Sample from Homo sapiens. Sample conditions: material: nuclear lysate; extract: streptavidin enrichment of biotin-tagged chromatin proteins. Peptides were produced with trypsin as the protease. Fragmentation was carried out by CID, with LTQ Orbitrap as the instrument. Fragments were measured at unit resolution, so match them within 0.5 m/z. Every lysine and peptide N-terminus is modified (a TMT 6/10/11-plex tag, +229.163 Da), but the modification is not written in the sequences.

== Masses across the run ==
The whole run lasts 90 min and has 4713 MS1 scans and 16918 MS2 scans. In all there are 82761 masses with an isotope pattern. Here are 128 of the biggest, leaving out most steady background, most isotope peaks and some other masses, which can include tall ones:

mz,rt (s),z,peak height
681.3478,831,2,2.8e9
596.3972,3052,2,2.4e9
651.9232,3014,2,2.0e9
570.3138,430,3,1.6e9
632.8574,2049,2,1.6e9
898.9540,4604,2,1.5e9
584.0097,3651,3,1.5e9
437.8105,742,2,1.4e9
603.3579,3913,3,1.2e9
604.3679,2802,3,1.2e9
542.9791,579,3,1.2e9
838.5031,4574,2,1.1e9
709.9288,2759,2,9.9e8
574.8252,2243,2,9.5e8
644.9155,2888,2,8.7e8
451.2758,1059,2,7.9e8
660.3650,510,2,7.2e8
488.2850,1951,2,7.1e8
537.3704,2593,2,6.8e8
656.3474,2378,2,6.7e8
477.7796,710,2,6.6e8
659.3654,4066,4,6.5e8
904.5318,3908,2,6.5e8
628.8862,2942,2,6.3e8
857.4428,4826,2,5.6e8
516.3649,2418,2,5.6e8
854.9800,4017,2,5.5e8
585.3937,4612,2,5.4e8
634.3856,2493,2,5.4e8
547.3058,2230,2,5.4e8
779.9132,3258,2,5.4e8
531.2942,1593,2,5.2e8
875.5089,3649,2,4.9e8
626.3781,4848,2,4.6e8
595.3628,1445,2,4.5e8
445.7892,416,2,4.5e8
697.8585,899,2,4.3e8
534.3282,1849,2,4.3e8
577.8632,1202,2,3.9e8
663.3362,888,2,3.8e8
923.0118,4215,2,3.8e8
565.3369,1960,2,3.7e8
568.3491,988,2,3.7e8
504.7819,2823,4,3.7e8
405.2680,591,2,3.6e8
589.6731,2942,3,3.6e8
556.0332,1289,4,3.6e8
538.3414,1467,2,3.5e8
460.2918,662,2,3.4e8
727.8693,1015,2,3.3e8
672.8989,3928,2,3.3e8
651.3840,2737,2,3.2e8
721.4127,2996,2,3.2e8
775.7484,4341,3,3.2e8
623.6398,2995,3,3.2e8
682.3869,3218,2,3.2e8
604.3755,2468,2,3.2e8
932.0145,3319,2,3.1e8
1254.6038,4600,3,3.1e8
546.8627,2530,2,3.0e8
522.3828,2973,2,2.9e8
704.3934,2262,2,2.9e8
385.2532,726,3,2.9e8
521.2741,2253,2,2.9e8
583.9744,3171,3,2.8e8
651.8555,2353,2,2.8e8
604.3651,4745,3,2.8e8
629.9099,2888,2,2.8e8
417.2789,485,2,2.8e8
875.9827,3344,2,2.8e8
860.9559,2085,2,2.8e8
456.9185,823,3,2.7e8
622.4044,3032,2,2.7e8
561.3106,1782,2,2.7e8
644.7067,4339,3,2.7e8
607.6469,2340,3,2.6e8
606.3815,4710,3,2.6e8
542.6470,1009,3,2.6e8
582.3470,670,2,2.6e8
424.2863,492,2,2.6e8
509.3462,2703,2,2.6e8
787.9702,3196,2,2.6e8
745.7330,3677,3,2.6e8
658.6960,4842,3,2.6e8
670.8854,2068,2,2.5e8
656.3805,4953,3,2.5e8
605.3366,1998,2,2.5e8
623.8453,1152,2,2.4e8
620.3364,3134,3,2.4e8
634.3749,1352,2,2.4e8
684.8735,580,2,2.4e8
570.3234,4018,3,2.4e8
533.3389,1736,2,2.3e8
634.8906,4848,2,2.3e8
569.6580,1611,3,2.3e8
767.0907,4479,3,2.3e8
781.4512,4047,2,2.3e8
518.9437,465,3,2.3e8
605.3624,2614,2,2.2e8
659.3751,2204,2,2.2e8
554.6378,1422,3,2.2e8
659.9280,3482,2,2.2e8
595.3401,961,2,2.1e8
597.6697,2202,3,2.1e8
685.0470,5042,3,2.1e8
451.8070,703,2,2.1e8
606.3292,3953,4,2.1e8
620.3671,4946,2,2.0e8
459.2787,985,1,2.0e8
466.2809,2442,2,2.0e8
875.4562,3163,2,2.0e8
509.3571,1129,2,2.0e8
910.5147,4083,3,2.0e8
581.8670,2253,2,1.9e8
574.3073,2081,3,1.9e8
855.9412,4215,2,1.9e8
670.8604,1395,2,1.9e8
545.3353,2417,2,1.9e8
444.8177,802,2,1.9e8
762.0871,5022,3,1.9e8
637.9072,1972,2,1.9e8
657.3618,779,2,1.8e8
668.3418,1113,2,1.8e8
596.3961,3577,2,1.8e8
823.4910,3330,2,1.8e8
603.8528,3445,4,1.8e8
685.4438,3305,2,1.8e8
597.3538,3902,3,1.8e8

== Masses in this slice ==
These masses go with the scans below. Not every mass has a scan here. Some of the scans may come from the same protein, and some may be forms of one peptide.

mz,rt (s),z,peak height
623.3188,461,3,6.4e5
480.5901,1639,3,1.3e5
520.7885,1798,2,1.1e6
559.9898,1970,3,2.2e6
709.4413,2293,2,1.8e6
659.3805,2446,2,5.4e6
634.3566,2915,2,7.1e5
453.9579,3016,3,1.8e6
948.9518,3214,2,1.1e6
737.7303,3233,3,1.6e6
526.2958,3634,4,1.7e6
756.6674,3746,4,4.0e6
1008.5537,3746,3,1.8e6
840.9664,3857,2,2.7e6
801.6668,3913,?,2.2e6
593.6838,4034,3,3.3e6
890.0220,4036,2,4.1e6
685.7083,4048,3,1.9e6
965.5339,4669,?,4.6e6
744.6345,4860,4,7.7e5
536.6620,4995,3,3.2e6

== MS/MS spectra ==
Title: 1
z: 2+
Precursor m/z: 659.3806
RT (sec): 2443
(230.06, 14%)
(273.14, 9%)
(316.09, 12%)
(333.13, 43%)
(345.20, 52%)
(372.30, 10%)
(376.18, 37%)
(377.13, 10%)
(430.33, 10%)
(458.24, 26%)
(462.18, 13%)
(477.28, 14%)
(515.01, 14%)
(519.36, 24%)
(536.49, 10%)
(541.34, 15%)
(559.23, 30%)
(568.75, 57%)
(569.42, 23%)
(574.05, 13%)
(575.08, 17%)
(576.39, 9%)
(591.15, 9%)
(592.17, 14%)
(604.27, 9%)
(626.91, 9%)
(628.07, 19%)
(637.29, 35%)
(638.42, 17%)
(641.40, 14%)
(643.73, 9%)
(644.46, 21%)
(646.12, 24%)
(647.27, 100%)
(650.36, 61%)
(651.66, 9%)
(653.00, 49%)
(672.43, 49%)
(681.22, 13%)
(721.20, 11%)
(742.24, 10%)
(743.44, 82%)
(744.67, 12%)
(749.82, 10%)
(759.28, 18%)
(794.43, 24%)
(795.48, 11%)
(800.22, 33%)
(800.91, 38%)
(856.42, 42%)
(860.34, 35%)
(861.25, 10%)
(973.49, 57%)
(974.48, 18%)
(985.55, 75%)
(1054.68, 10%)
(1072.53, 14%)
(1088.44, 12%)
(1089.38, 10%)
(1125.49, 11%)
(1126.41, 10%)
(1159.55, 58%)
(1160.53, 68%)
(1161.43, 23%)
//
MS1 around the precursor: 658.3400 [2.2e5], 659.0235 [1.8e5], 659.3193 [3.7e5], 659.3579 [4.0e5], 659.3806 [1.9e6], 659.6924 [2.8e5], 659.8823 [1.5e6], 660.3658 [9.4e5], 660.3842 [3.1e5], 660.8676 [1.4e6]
Interpretation: DLTIAIESAR
Match confidence: 99%
Source protein: H(+)/Cl(-) exchange transporter 3 (CLCN3, P51790)
Ion assignments: 316.09: y3-NH3 | 333.13: y3 | 345.20: b1 | 430.33: a2 | 458.24: b2 | 462.18: y4 | 541.34: b3-H2O | 559.23: b3 | 644.46: a4 | 650.36: prec-H2O++ | 672.43: b4 | 743.44: b5 | 759.28: y7 | 856.42: b6 | 860.34: y8 | 861.25: y8 13C | 973.49: y9 | 974.48: y9 13C | 985.55: b7 | 1072.53: b8 | 1125.49: b9-H2O

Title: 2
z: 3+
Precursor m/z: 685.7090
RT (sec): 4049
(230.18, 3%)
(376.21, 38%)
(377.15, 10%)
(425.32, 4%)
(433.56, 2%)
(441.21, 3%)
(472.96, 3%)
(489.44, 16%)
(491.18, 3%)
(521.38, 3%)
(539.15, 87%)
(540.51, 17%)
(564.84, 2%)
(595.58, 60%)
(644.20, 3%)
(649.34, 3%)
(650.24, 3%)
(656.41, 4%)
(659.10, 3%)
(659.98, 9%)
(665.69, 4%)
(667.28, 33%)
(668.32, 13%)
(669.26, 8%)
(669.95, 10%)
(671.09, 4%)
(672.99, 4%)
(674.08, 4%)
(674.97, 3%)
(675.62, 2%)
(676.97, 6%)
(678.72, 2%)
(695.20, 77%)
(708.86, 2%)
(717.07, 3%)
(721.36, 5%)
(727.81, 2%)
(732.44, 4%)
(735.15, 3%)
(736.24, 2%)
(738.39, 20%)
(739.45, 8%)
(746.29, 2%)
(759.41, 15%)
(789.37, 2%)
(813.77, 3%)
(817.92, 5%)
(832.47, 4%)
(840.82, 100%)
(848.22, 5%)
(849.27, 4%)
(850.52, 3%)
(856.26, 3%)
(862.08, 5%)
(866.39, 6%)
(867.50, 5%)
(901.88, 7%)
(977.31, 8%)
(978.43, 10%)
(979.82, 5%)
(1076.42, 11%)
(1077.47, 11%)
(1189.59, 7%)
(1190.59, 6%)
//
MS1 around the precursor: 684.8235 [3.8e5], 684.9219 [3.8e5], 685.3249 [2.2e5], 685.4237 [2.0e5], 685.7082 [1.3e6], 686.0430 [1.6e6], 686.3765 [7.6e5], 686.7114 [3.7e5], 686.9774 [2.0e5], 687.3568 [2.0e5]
Interpretation: DNFELEVLQAQYK
Match confidence: 99%
Source protein: ATR-interacting protein (ATRIP, Q8WXE1)
Ion assignments: 376.21: y1 | 377.15: y1 13C | 441.21: b2-H2O | 489.44: b6++ | 539.15: y2 | 595.58: b8++ | 667.28: y3 | 668.32: y3 13C | 695.20: b10++ | 721.36: y4-NH3 | 735.15: b4 | 738.39: y4 | 739.45: y4 13C | 840.82: b12++ | 866.39: y5 | 977.31: b6 | 1076.42: b7

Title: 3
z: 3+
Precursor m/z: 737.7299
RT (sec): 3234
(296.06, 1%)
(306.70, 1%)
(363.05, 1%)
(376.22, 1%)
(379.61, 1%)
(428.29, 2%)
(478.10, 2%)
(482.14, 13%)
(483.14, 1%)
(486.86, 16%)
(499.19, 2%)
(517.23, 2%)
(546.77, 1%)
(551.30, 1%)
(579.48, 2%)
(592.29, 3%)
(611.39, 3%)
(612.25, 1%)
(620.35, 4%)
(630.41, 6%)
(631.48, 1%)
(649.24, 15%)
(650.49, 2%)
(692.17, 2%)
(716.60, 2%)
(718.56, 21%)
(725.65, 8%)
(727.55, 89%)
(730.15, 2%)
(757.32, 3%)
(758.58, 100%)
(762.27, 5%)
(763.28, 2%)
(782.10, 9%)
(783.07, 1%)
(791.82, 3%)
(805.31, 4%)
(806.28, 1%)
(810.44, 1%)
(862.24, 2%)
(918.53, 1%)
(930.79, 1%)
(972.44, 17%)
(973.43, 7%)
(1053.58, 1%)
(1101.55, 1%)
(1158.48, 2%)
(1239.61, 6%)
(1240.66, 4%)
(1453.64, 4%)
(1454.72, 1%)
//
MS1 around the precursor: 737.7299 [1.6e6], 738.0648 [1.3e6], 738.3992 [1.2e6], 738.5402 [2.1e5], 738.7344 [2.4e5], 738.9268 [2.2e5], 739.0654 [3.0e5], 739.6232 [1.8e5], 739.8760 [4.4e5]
Interpretation: SVTIQPPTGEPLLGNDSTR
Match confidence: 99%
Source protein: Vang-like protein 1 (VANGL1, Q8TAA9)
Ion assignments: 428.29: b6++ | 478.10: y4 | 486.86: y9++ | 517.23: b3 | 592.29: y5 | 611.39: b10-H2O++ | 620.35: b10++ | 649.24: y6 | 718.56: y14-H2O++ | 725.65: b12++ | 727.55: y14++ | 758.58: b5 | 762.27: y7 | 763.28: y7 13C | 782.10: b13++ | 791.82: y15++ | 972.44: y9 | 973.43: y9 13C | 1053.58: b8 | 1158.48: y11 | 1239.61: b10 | 1240.66: b10 13C | 1453.64: y14 | 1454.72: y14 13C

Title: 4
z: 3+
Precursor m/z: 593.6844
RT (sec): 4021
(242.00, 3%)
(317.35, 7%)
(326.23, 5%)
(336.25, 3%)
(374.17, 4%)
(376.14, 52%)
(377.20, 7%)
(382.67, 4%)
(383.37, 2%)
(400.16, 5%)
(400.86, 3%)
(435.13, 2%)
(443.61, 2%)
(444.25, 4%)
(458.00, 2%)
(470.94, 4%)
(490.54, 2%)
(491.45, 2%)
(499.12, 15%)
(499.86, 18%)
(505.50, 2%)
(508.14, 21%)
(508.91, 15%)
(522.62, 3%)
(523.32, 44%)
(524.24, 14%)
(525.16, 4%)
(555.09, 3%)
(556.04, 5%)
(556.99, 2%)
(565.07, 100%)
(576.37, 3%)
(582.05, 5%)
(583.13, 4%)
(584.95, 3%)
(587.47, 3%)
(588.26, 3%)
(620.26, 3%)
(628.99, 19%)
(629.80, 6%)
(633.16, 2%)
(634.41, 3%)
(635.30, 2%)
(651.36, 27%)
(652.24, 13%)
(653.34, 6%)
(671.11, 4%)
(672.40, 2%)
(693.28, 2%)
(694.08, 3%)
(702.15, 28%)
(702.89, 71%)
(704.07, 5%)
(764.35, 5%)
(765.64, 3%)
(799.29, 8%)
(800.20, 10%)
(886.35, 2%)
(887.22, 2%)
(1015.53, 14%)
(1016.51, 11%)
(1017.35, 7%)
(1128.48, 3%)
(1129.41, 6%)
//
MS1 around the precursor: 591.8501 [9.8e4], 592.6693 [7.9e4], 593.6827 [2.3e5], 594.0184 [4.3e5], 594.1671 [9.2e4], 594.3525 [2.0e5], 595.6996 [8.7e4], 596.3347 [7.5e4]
Interpretation: LQSLQSELQFK
Match confidence: 99%
Source protein: ATR-interacting protein (ATRIP, Q8WXE1)
Ion assignments: 326.23: y3++ | 376.14: y1 | 377.20: y1 13C | 382.67: y4++ | 499.12: b7-H2O++ | 508.14: b7++ | 523.32: y2 | 524.24: y2 13C | 565.07: b8++ | 628.99: b9++ | 651.36: y3 | 652.24: y3 13C | 702.15: b10++ | 764.35: y4 | 1015.53: b7 | 1016.51: b7 13C

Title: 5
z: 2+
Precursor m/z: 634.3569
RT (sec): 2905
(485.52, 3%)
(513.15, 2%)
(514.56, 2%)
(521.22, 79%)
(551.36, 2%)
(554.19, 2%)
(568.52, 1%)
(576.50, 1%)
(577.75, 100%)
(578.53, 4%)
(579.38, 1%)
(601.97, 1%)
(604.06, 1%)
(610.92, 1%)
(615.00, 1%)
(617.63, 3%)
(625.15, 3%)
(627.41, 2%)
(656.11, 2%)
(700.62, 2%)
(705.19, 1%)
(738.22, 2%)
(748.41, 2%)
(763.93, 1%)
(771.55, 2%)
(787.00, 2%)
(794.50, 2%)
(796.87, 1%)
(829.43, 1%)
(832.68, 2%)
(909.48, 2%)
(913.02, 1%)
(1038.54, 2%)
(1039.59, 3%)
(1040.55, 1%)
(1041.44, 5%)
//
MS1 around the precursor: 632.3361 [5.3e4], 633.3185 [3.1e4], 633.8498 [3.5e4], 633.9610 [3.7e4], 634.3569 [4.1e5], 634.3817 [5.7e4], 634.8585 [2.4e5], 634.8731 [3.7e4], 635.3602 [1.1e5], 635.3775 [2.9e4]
Interpretation: SLM[Oxidation]NNSK
Match confidence: 25%
Source protein: Proteasome adapter and scaffold protein ECM29 (ECPAS, Q5VYK3), if the peptide is right
Ion assignments: 577.75: y3 or b3

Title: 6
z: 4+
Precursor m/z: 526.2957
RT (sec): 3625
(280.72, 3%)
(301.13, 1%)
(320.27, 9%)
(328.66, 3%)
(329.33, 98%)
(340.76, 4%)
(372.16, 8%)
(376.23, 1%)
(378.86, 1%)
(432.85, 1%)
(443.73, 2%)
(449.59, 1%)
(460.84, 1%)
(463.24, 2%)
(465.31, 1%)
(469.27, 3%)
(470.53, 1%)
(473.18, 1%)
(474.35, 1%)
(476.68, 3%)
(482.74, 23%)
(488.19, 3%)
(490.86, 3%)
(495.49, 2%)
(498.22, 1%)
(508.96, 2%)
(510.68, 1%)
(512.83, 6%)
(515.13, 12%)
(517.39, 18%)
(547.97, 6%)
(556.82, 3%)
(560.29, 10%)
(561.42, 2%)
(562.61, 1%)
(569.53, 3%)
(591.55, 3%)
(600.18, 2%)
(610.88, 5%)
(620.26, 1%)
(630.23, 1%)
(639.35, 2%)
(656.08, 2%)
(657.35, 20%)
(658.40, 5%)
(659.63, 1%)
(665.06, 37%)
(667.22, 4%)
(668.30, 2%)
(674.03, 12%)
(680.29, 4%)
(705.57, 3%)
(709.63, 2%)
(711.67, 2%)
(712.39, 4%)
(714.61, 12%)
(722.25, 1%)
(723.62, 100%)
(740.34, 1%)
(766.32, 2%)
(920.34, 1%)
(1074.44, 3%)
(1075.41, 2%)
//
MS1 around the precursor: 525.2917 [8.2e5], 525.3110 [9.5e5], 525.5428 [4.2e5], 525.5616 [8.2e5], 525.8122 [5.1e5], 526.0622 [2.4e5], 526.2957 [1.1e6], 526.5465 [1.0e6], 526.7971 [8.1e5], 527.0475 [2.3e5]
Interpretation: AAPGPGPSTFSFVPPSK
Match confidence: 99%
Source protein: Nuclear pore complex protein Nup214 (NUP214, P35658)
Ion assignments: 280.72: y3++ | 329.33: y4++ | 372.16: b2 | 469.27: b3 | 556.82: b10++ | 560.29: y3 | 561.42: y3 13C | 569.53: y8++ | 600.18: b11++ | 639.35: y4-H2O | 657.35: y4 | 658.40: y4 13C | 665.06: b12-H2O++ | 674.03: b12++ | 680.29: b6 | 714.61: b13-H2O++ | 723.62: b13++

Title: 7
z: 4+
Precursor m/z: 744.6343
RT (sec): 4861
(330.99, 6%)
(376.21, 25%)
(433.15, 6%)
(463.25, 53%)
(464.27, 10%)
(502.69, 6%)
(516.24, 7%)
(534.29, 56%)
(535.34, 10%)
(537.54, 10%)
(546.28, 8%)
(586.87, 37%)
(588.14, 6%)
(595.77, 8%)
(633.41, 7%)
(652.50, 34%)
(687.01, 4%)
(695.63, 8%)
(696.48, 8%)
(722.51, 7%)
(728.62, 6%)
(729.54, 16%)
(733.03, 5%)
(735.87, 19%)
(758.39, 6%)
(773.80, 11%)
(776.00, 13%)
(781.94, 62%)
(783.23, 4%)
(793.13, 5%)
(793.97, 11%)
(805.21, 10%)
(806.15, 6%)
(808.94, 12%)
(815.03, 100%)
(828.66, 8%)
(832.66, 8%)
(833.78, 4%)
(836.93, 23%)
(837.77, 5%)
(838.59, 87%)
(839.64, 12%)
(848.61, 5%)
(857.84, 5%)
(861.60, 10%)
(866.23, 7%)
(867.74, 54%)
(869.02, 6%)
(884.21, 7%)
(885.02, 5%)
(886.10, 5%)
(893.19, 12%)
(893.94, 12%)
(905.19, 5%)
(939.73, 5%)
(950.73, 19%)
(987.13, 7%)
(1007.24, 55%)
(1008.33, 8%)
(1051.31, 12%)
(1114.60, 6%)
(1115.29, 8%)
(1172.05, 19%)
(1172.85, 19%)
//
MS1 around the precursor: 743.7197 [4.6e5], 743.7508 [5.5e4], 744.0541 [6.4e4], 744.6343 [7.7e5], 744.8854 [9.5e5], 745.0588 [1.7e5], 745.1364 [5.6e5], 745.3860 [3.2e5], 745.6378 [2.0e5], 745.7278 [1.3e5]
Interpretation: EIQSAFVSVLSENDELSQDVASK plus a sodium ion in place of a proton (+21.982 Da), site not determined
Match confidence: 90%
Source protein: Proteasome adapter and scaffold protein ECM29 (ECPAS, Q5VYK3)
Ion assignments: 376.21: y1 | 463.25: y2 | 464.27: y2 13C | 516.24: y3-H2O | 534.29: y3 | 535.34: y3 13C | 546.28: b8++ | 633.41: y4 | 652.50: b10++ | 758.39: b5 | 836.93: y13++ | 950.73: b15++ | 1007.24: b16++ | 1114.60: b18++ | 1172.05: b19++

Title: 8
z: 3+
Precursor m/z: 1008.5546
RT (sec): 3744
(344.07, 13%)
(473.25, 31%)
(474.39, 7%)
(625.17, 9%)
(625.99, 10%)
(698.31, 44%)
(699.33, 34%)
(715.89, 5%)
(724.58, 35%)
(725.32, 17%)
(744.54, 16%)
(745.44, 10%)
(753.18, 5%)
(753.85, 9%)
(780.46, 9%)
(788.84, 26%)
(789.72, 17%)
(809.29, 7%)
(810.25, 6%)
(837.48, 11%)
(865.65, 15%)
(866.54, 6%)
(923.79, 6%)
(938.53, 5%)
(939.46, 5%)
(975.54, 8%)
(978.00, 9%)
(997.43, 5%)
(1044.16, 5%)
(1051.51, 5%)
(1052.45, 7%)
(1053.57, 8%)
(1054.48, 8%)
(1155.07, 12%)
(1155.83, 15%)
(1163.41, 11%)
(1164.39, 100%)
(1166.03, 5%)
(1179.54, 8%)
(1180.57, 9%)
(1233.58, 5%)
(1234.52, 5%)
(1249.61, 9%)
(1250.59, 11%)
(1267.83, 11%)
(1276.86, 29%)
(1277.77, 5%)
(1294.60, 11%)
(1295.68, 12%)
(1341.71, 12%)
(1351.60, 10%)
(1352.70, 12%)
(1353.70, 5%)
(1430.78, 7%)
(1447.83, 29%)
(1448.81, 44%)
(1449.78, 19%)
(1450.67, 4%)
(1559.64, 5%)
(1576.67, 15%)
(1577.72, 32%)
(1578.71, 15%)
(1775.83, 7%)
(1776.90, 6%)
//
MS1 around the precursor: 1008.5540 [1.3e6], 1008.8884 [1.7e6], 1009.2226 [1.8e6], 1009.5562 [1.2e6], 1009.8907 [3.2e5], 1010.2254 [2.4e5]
Interpretation: NPGPTLELQDGPGAPTPVLNQPGAPK
Match confidence: 99%
Source protein: Ubiquitin carboxyl-terminal hydrolase 30 (USP30, Q70CQ3)
Ion assignments: 344.07: b1 | 473.25: y2 | 474.39: y2 13C | 625.17: y10++ | 698.31: y5 | 724.58: y12++ | 744.54: b13-H2O++ | 753.85: b13++ | 788.84: b14++ or y14++ | 837.48: b15++ or y15++ | 865.65: y16++ | 938.53: b7 | 978.00: y18-H2O++ | 1051.51: b8 | 1053.57: y8 | 1163.41: b21++ | 1164.39: y21++ | 1179.54: b9 | 1249.61: y10 | 1294.60: b10 | 1351.60: b11 | 1447.83: y12 | 1448.81: b12 | 1449.78: b12 13C | 1559.64: b14-NH3 | 1576.67: b14

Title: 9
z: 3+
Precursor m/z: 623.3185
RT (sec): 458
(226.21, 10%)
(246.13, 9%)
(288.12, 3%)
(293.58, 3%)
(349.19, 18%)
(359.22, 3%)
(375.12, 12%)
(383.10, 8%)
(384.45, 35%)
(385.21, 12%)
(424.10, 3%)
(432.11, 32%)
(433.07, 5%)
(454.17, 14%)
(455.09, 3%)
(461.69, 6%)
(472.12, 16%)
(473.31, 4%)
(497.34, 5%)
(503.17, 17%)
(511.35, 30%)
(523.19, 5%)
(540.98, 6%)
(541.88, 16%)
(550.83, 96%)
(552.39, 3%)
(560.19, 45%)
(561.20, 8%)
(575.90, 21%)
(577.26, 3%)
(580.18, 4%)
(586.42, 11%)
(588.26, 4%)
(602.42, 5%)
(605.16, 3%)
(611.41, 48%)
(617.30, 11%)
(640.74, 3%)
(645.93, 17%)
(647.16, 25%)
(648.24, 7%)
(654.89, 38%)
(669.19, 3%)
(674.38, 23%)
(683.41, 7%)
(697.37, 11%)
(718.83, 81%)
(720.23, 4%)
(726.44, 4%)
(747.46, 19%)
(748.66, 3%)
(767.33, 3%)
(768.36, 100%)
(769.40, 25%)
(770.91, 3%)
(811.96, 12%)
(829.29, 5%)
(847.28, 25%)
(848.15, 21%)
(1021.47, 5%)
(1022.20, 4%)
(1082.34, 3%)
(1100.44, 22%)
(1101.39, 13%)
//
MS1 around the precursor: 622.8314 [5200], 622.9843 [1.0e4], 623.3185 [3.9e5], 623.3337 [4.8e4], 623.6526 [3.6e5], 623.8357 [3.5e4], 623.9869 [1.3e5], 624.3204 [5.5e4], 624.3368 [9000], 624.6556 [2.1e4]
Interpretation: NQPQAPGVEASGAGEAR
Match confidence: 99%
Source protein: Tumor necrosis factor receptor superfamily member 1B (TNFRSF1B, P20333)
Ion assignments: 246.13: y2 | 349.19: b4++ | 375.12: y3 | 424.10: y9++ | 432.11: y4 | 433.07: y4 13C | 454.17: b2-H2O | 472.12: b2 | 473.31: b2 13C | 503.17: y5 | 511.35: b8++ | 541.88: y12-H2O++ | 550.83: y12++ | 560.19: y6 | 561.20: y6 13C | 575.90: b9++ | 577.26: y13-H2O++ | 586.42: y13++ | 602.42: b10-H2O++ | 611.41: b10++ | 617.30: prec-H2O+++ | 645.93: b11-H2O++ | 647.16: y7 | 648.24: y7 13C | 654.89: b11++ | 674.38: b12-H2O++ | 683.41: b12++ | 697.37: b4 | 718.83: b13++ | 747.46: b14++ | 768.36: b5 | 769.40: b5 13C | 811.96: b15++ | 829.29: y9-H2O | 847.28: y9 | 1021.47: b8 | 1100.44: y12 | 1101.39: y12 13C

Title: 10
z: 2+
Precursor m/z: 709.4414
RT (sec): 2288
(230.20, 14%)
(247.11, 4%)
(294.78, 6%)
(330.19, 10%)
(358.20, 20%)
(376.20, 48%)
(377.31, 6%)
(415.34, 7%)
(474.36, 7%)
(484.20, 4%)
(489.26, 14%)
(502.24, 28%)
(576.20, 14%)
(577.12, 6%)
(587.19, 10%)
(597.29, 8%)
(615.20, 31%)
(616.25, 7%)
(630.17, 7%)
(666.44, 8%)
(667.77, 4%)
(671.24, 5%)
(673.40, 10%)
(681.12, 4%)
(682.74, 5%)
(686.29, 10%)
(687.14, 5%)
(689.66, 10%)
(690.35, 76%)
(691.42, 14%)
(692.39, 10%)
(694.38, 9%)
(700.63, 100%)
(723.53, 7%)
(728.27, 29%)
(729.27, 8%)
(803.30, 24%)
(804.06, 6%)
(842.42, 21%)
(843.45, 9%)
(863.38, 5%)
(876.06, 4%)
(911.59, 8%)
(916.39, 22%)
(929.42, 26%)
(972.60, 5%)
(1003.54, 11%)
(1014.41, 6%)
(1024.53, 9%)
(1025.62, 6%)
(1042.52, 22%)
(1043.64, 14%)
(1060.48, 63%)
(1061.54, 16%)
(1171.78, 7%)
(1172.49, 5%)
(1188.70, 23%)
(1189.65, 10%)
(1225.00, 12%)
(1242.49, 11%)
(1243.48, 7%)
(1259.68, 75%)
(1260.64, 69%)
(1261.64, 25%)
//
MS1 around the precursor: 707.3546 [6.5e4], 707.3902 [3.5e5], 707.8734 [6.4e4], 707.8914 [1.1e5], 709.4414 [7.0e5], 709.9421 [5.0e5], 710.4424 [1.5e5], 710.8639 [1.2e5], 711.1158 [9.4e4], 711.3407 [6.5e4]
Interpretation: QGSLINSLK
Match confidence: 99%
Source protein: Nuclear pore complex protein Nup214 (NUP214, P35658)
Ion assignments: 330.19: a1 | 358.20: b1 or y1-H2O | 376.20: y1 | 377.31: y1 13C | 415.34: b2 | 474.36: a3 | 484.20: b3-H2O | 489.26: y2 | 502.24: b3 | 576.20: y3 | 577.12: y3 13C | 597.29: b4-H2O | 615.20: b4 | 616.25: b4 13C | 673.40: y4-NH3 | 690.35: y4 | 691.42: y4 13C | 700.63: prec-H2O++ | 728.27: b5 | 729.27: b5 13C | 803.30: y5 | 842.42: b6 | 843.45: b6 13C | 911.59: b7-H2O | 916.39: y6 | 929.42: b7 | 1003.54: y7 | 1024.53: b8-H2O | 1042.52: b8 | 1043.64: b8 13C | 1060.48: y8 | 1061.54: y8 13C

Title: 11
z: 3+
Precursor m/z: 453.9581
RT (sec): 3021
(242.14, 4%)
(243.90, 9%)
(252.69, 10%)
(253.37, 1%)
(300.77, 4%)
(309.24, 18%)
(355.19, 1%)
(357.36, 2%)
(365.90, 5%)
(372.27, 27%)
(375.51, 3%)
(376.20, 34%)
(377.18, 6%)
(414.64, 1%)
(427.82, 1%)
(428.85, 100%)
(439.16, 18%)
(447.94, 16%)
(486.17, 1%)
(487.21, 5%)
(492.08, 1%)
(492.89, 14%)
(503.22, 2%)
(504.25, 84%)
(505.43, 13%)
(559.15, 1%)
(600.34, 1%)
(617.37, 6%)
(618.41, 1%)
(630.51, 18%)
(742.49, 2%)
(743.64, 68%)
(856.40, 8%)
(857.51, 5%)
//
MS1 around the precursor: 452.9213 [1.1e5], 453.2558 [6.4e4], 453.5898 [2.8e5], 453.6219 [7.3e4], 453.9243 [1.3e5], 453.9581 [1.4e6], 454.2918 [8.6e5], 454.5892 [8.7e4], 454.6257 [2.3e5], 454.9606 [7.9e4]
Interpretation: unknown

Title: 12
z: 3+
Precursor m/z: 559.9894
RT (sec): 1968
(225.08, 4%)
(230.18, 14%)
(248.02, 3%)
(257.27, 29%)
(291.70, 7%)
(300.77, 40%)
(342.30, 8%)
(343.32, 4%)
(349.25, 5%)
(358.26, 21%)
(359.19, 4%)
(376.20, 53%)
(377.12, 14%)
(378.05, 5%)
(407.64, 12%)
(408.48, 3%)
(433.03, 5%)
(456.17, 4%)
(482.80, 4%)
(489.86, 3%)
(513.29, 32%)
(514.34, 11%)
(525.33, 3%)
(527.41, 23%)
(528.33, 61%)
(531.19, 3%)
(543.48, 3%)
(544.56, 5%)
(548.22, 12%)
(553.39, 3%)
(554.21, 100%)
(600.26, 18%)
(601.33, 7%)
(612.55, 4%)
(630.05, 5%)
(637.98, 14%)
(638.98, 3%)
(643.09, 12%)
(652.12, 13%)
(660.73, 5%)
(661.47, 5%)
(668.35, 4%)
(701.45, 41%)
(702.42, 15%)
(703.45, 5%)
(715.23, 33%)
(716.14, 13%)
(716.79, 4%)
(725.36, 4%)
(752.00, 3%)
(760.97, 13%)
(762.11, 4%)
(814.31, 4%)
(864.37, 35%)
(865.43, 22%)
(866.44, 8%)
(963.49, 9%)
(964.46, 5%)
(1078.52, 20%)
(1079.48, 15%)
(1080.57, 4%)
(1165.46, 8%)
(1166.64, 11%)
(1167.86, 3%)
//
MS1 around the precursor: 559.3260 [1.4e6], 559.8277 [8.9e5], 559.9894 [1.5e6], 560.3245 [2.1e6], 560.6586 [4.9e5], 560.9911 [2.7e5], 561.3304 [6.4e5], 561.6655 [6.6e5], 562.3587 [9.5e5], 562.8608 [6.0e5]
Interpretation: LLSSAYVDSHK
Match confidence: 99%
Source protein: Small ribosomal subunit protein mS27 (MRPS27, Q92552)
Ion assignments: 257.27: y2++ | 300.77: y3++ | 342.30: b5-H2O++ | 358.26: y4++ or y1-H2O | 376.20: y1 | 377.12: y1 13C | 407.64: y5++ | 456.17: b2 | 513.29: y2 | 514.34: y2 13C | 525.33: b3-H2O | 554.21: prec-H2O+++ | 600.26: y3 | 601.33: y3 13C | 652.12: b10++ | 668.35: y10++ | 701.45: b5 | 702.42: b5 13C | 715.23: y4 | 716.14: y4 13C | 814.31: y5 | 864.37: b6 | 865.43: b6 13C | 963.49: b7 | 964.46: b7 13C | 1078.52: b8 | 1079.48: b8 13C | 1165.46: b9

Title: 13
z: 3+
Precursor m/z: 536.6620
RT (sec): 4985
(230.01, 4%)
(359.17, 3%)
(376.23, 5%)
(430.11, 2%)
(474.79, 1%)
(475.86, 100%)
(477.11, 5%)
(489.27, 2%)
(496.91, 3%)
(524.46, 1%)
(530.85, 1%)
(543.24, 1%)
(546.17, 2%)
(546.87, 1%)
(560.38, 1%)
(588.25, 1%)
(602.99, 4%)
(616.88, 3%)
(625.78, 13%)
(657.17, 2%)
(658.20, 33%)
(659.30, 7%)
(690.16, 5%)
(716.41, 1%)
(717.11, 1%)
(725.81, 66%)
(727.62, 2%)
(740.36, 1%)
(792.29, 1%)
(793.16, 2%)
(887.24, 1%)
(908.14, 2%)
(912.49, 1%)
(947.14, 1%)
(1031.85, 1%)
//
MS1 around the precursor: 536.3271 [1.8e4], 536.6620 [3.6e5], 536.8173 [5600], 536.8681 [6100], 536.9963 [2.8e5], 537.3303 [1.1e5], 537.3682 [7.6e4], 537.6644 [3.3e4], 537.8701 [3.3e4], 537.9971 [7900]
Interpretation: unassigned

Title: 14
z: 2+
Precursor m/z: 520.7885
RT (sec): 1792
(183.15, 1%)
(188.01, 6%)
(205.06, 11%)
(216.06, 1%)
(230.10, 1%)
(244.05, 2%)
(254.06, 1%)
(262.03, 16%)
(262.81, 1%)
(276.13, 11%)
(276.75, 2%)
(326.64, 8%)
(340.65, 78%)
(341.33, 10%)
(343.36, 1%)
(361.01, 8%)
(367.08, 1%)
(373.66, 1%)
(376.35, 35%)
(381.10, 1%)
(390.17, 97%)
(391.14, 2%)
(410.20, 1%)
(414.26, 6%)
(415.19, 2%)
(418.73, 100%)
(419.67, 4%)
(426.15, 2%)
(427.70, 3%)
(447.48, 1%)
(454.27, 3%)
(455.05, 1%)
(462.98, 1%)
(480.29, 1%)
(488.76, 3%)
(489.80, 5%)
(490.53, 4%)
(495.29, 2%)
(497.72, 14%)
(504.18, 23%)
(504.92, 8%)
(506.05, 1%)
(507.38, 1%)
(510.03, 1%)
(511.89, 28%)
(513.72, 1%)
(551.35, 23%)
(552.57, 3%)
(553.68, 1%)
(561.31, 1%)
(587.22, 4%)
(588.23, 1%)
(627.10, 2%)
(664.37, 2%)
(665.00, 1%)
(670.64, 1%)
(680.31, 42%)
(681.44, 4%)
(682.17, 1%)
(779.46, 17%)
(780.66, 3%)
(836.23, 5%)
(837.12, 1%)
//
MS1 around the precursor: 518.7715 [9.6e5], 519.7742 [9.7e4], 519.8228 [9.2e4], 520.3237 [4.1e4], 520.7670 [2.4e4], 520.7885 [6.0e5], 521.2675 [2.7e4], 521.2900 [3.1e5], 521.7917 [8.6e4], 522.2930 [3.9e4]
Interpretation: LAHEVGW
Match confidence: 99%
Source protein: Large ribosomal subunit protein uL13 (RPL13A, P40429)
Ion assignments: 188.01: y1-NH3 | 205.06: y1 | 244.05: y2-H2O | 262.03: y2 | 340.65: b4++ or y6-H2O++ | 361.01: y3 | 390.17: b5++ | 414.26: b2 | 415.19: b2 13C | 418.73: b6++ | 511.89: prec-H2O++ | 551.35: b3 | 627.10: y5 | 680.31: b4 | 681.44: b4 13C | 779.46: b5 | 780.66: b5 13C

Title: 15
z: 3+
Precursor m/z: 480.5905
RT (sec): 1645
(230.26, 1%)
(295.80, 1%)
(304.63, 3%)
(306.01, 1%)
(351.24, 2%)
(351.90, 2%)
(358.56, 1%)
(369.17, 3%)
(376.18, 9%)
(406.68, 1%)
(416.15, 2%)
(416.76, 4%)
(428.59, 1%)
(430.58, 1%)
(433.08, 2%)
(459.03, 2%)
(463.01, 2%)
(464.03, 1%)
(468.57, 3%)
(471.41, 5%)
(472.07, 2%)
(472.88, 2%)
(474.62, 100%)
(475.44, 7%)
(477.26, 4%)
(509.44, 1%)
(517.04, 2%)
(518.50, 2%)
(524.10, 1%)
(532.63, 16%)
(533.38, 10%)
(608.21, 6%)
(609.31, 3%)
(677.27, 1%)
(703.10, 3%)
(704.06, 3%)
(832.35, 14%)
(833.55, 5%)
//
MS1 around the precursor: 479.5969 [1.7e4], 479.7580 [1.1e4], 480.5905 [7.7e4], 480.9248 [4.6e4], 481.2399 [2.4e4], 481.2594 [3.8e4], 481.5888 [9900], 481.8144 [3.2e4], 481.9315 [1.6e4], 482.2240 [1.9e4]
Interpretation: ESAWEMTK
Match confidence: 98%
Source protein: H(+)/Cl(-) exchange transporter 3 (CLCN3, P51790)
Ion assignments: 304.63: y3++ | 369.17: y4++ | 376.18: y1 | 416.76: b5++ | 474.62: prec-H2O+++ | 477.26: y2 | 608.21: y3 | 609.31: y3 13C | 832.35: b5

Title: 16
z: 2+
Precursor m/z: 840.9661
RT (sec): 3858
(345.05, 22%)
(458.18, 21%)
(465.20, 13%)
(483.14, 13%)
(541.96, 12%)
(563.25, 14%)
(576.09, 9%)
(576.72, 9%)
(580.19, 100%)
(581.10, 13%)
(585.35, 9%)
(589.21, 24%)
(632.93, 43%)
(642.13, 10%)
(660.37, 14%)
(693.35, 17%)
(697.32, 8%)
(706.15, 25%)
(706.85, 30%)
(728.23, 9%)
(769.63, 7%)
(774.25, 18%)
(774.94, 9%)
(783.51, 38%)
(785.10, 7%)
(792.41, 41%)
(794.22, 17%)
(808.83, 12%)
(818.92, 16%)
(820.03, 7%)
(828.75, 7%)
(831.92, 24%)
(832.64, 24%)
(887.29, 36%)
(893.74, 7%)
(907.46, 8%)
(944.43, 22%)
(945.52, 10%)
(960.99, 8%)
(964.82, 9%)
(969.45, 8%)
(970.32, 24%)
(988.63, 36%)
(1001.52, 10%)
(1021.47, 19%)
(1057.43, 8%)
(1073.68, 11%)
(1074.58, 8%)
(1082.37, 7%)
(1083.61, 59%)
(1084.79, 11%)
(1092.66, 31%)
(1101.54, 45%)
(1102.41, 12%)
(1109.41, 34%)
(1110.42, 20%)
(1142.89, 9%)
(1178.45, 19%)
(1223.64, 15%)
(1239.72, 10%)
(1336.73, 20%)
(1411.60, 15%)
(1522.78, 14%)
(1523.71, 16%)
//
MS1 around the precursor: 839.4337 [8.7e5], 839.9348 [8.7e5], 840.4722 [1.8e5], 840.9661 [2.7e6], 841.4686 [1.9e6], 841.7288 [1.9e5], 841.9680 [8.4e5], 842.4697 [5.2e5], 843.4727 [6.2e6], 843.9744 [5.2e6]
Interpretation: DLMANLTLPPGGRP
Match confidence: 99%
Source protein: Mediator of RNA polymerase II transcription subunit 14 (MED14, O60244)
Ion assignments: 345.05: b1 | 458.18: b2 | 465.20: y5-H2O | 483.14: y5 | 563.25: y6-NH3 | 580.19: y6 | 581.10: y6 13C | 589.21: b3 | 660.37: b4 | 693.35: y7 | 774.25: b5 | 783.51: b13++ | 794.22: y8 | 831.92: prec-H2O++ | 887.29: b6 | 907.46: y9 | 970.32: b7-H2O | 1021.47: y10 | 1092.66: y11 | 1101.54: b8 | 1102.41: b8 13C | 1223.64: y12 | 1336.73: y13

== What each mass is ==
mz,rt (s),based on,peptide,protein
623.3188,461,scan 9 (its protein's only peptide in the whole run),NQPQAPGVEASGAGEAR,TNFRSF1B (rests on one peptide)
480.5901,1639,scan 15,ESAWEMTK,CLCN3
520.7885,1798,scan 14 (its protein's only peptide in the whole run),LAHEVGW,RPL13A (rests on one peptide)
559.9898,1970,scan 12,LLSSAYVDSHK,MRPS27
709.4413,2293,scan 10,QGSLINSLK,NUP214
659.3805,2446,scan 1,DLTIAIESAR,CLCN3
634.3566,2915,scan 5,SLM[Oxidation]NNSK (only a guess),"ECPAS, if the peptide is right"
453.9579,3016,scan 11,unlabelled,-
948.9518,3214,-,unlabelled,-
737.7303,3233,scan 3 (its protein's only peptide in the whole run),SVTIQPPTGEPLLGNDSTR,VANGL1 (rests on one peptide)
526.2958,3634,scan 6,AAPGPGPSTFSFVPPSK,NUP214
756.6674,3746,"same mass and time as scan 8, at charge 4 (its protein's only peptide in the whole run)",NPGPTLELQDGPGAPTPVLNQPGAPK,USP30 (rests on one peptide)
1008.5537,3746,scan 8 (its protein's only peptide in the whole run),NPGPTLELQDGPGAPTPVLNQPGAPK,USP30 (rests on one peptide)
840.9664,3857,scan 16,DLMANLTLPPGGRP,MED14
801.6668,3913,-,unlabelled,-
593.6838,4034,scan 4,LQSLQSELQFK,ATRIP
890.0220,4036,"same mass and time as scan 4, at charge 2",LQSLQSELQFK,ATRIP
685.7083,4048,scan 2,DNFELEVLQAQYK,ATRIP
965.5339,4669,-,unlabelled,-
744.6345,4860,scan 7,"EIQSAFVSVLSENDELSQDVASK and a sodium ion in place of a proton (+21.982 Da), position not fixed by the fragments",ECPAS
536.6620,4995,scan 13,unlabelled,-

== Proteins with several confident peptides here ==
- Scans 1 and 15: 2 peptides of H(+)/Cl(-) exchange transporter 3 (CLCN3, P51790). These scans cover residues 113-120 and 711-720 of its 818 residues.
- Scans 2 and 4: 2 peptides of ATR-interacting protein (ATRIP, Q8WXE1). These scans cover residues 110-122 and 185-195 of its 791 residues.
- Scans 6 and 10: 2 peptides of Nuclear pore complex protein Nup214 (NUP214, P35658). These scans cover residues 511-527 and 1165-1173 of its 2090 residues.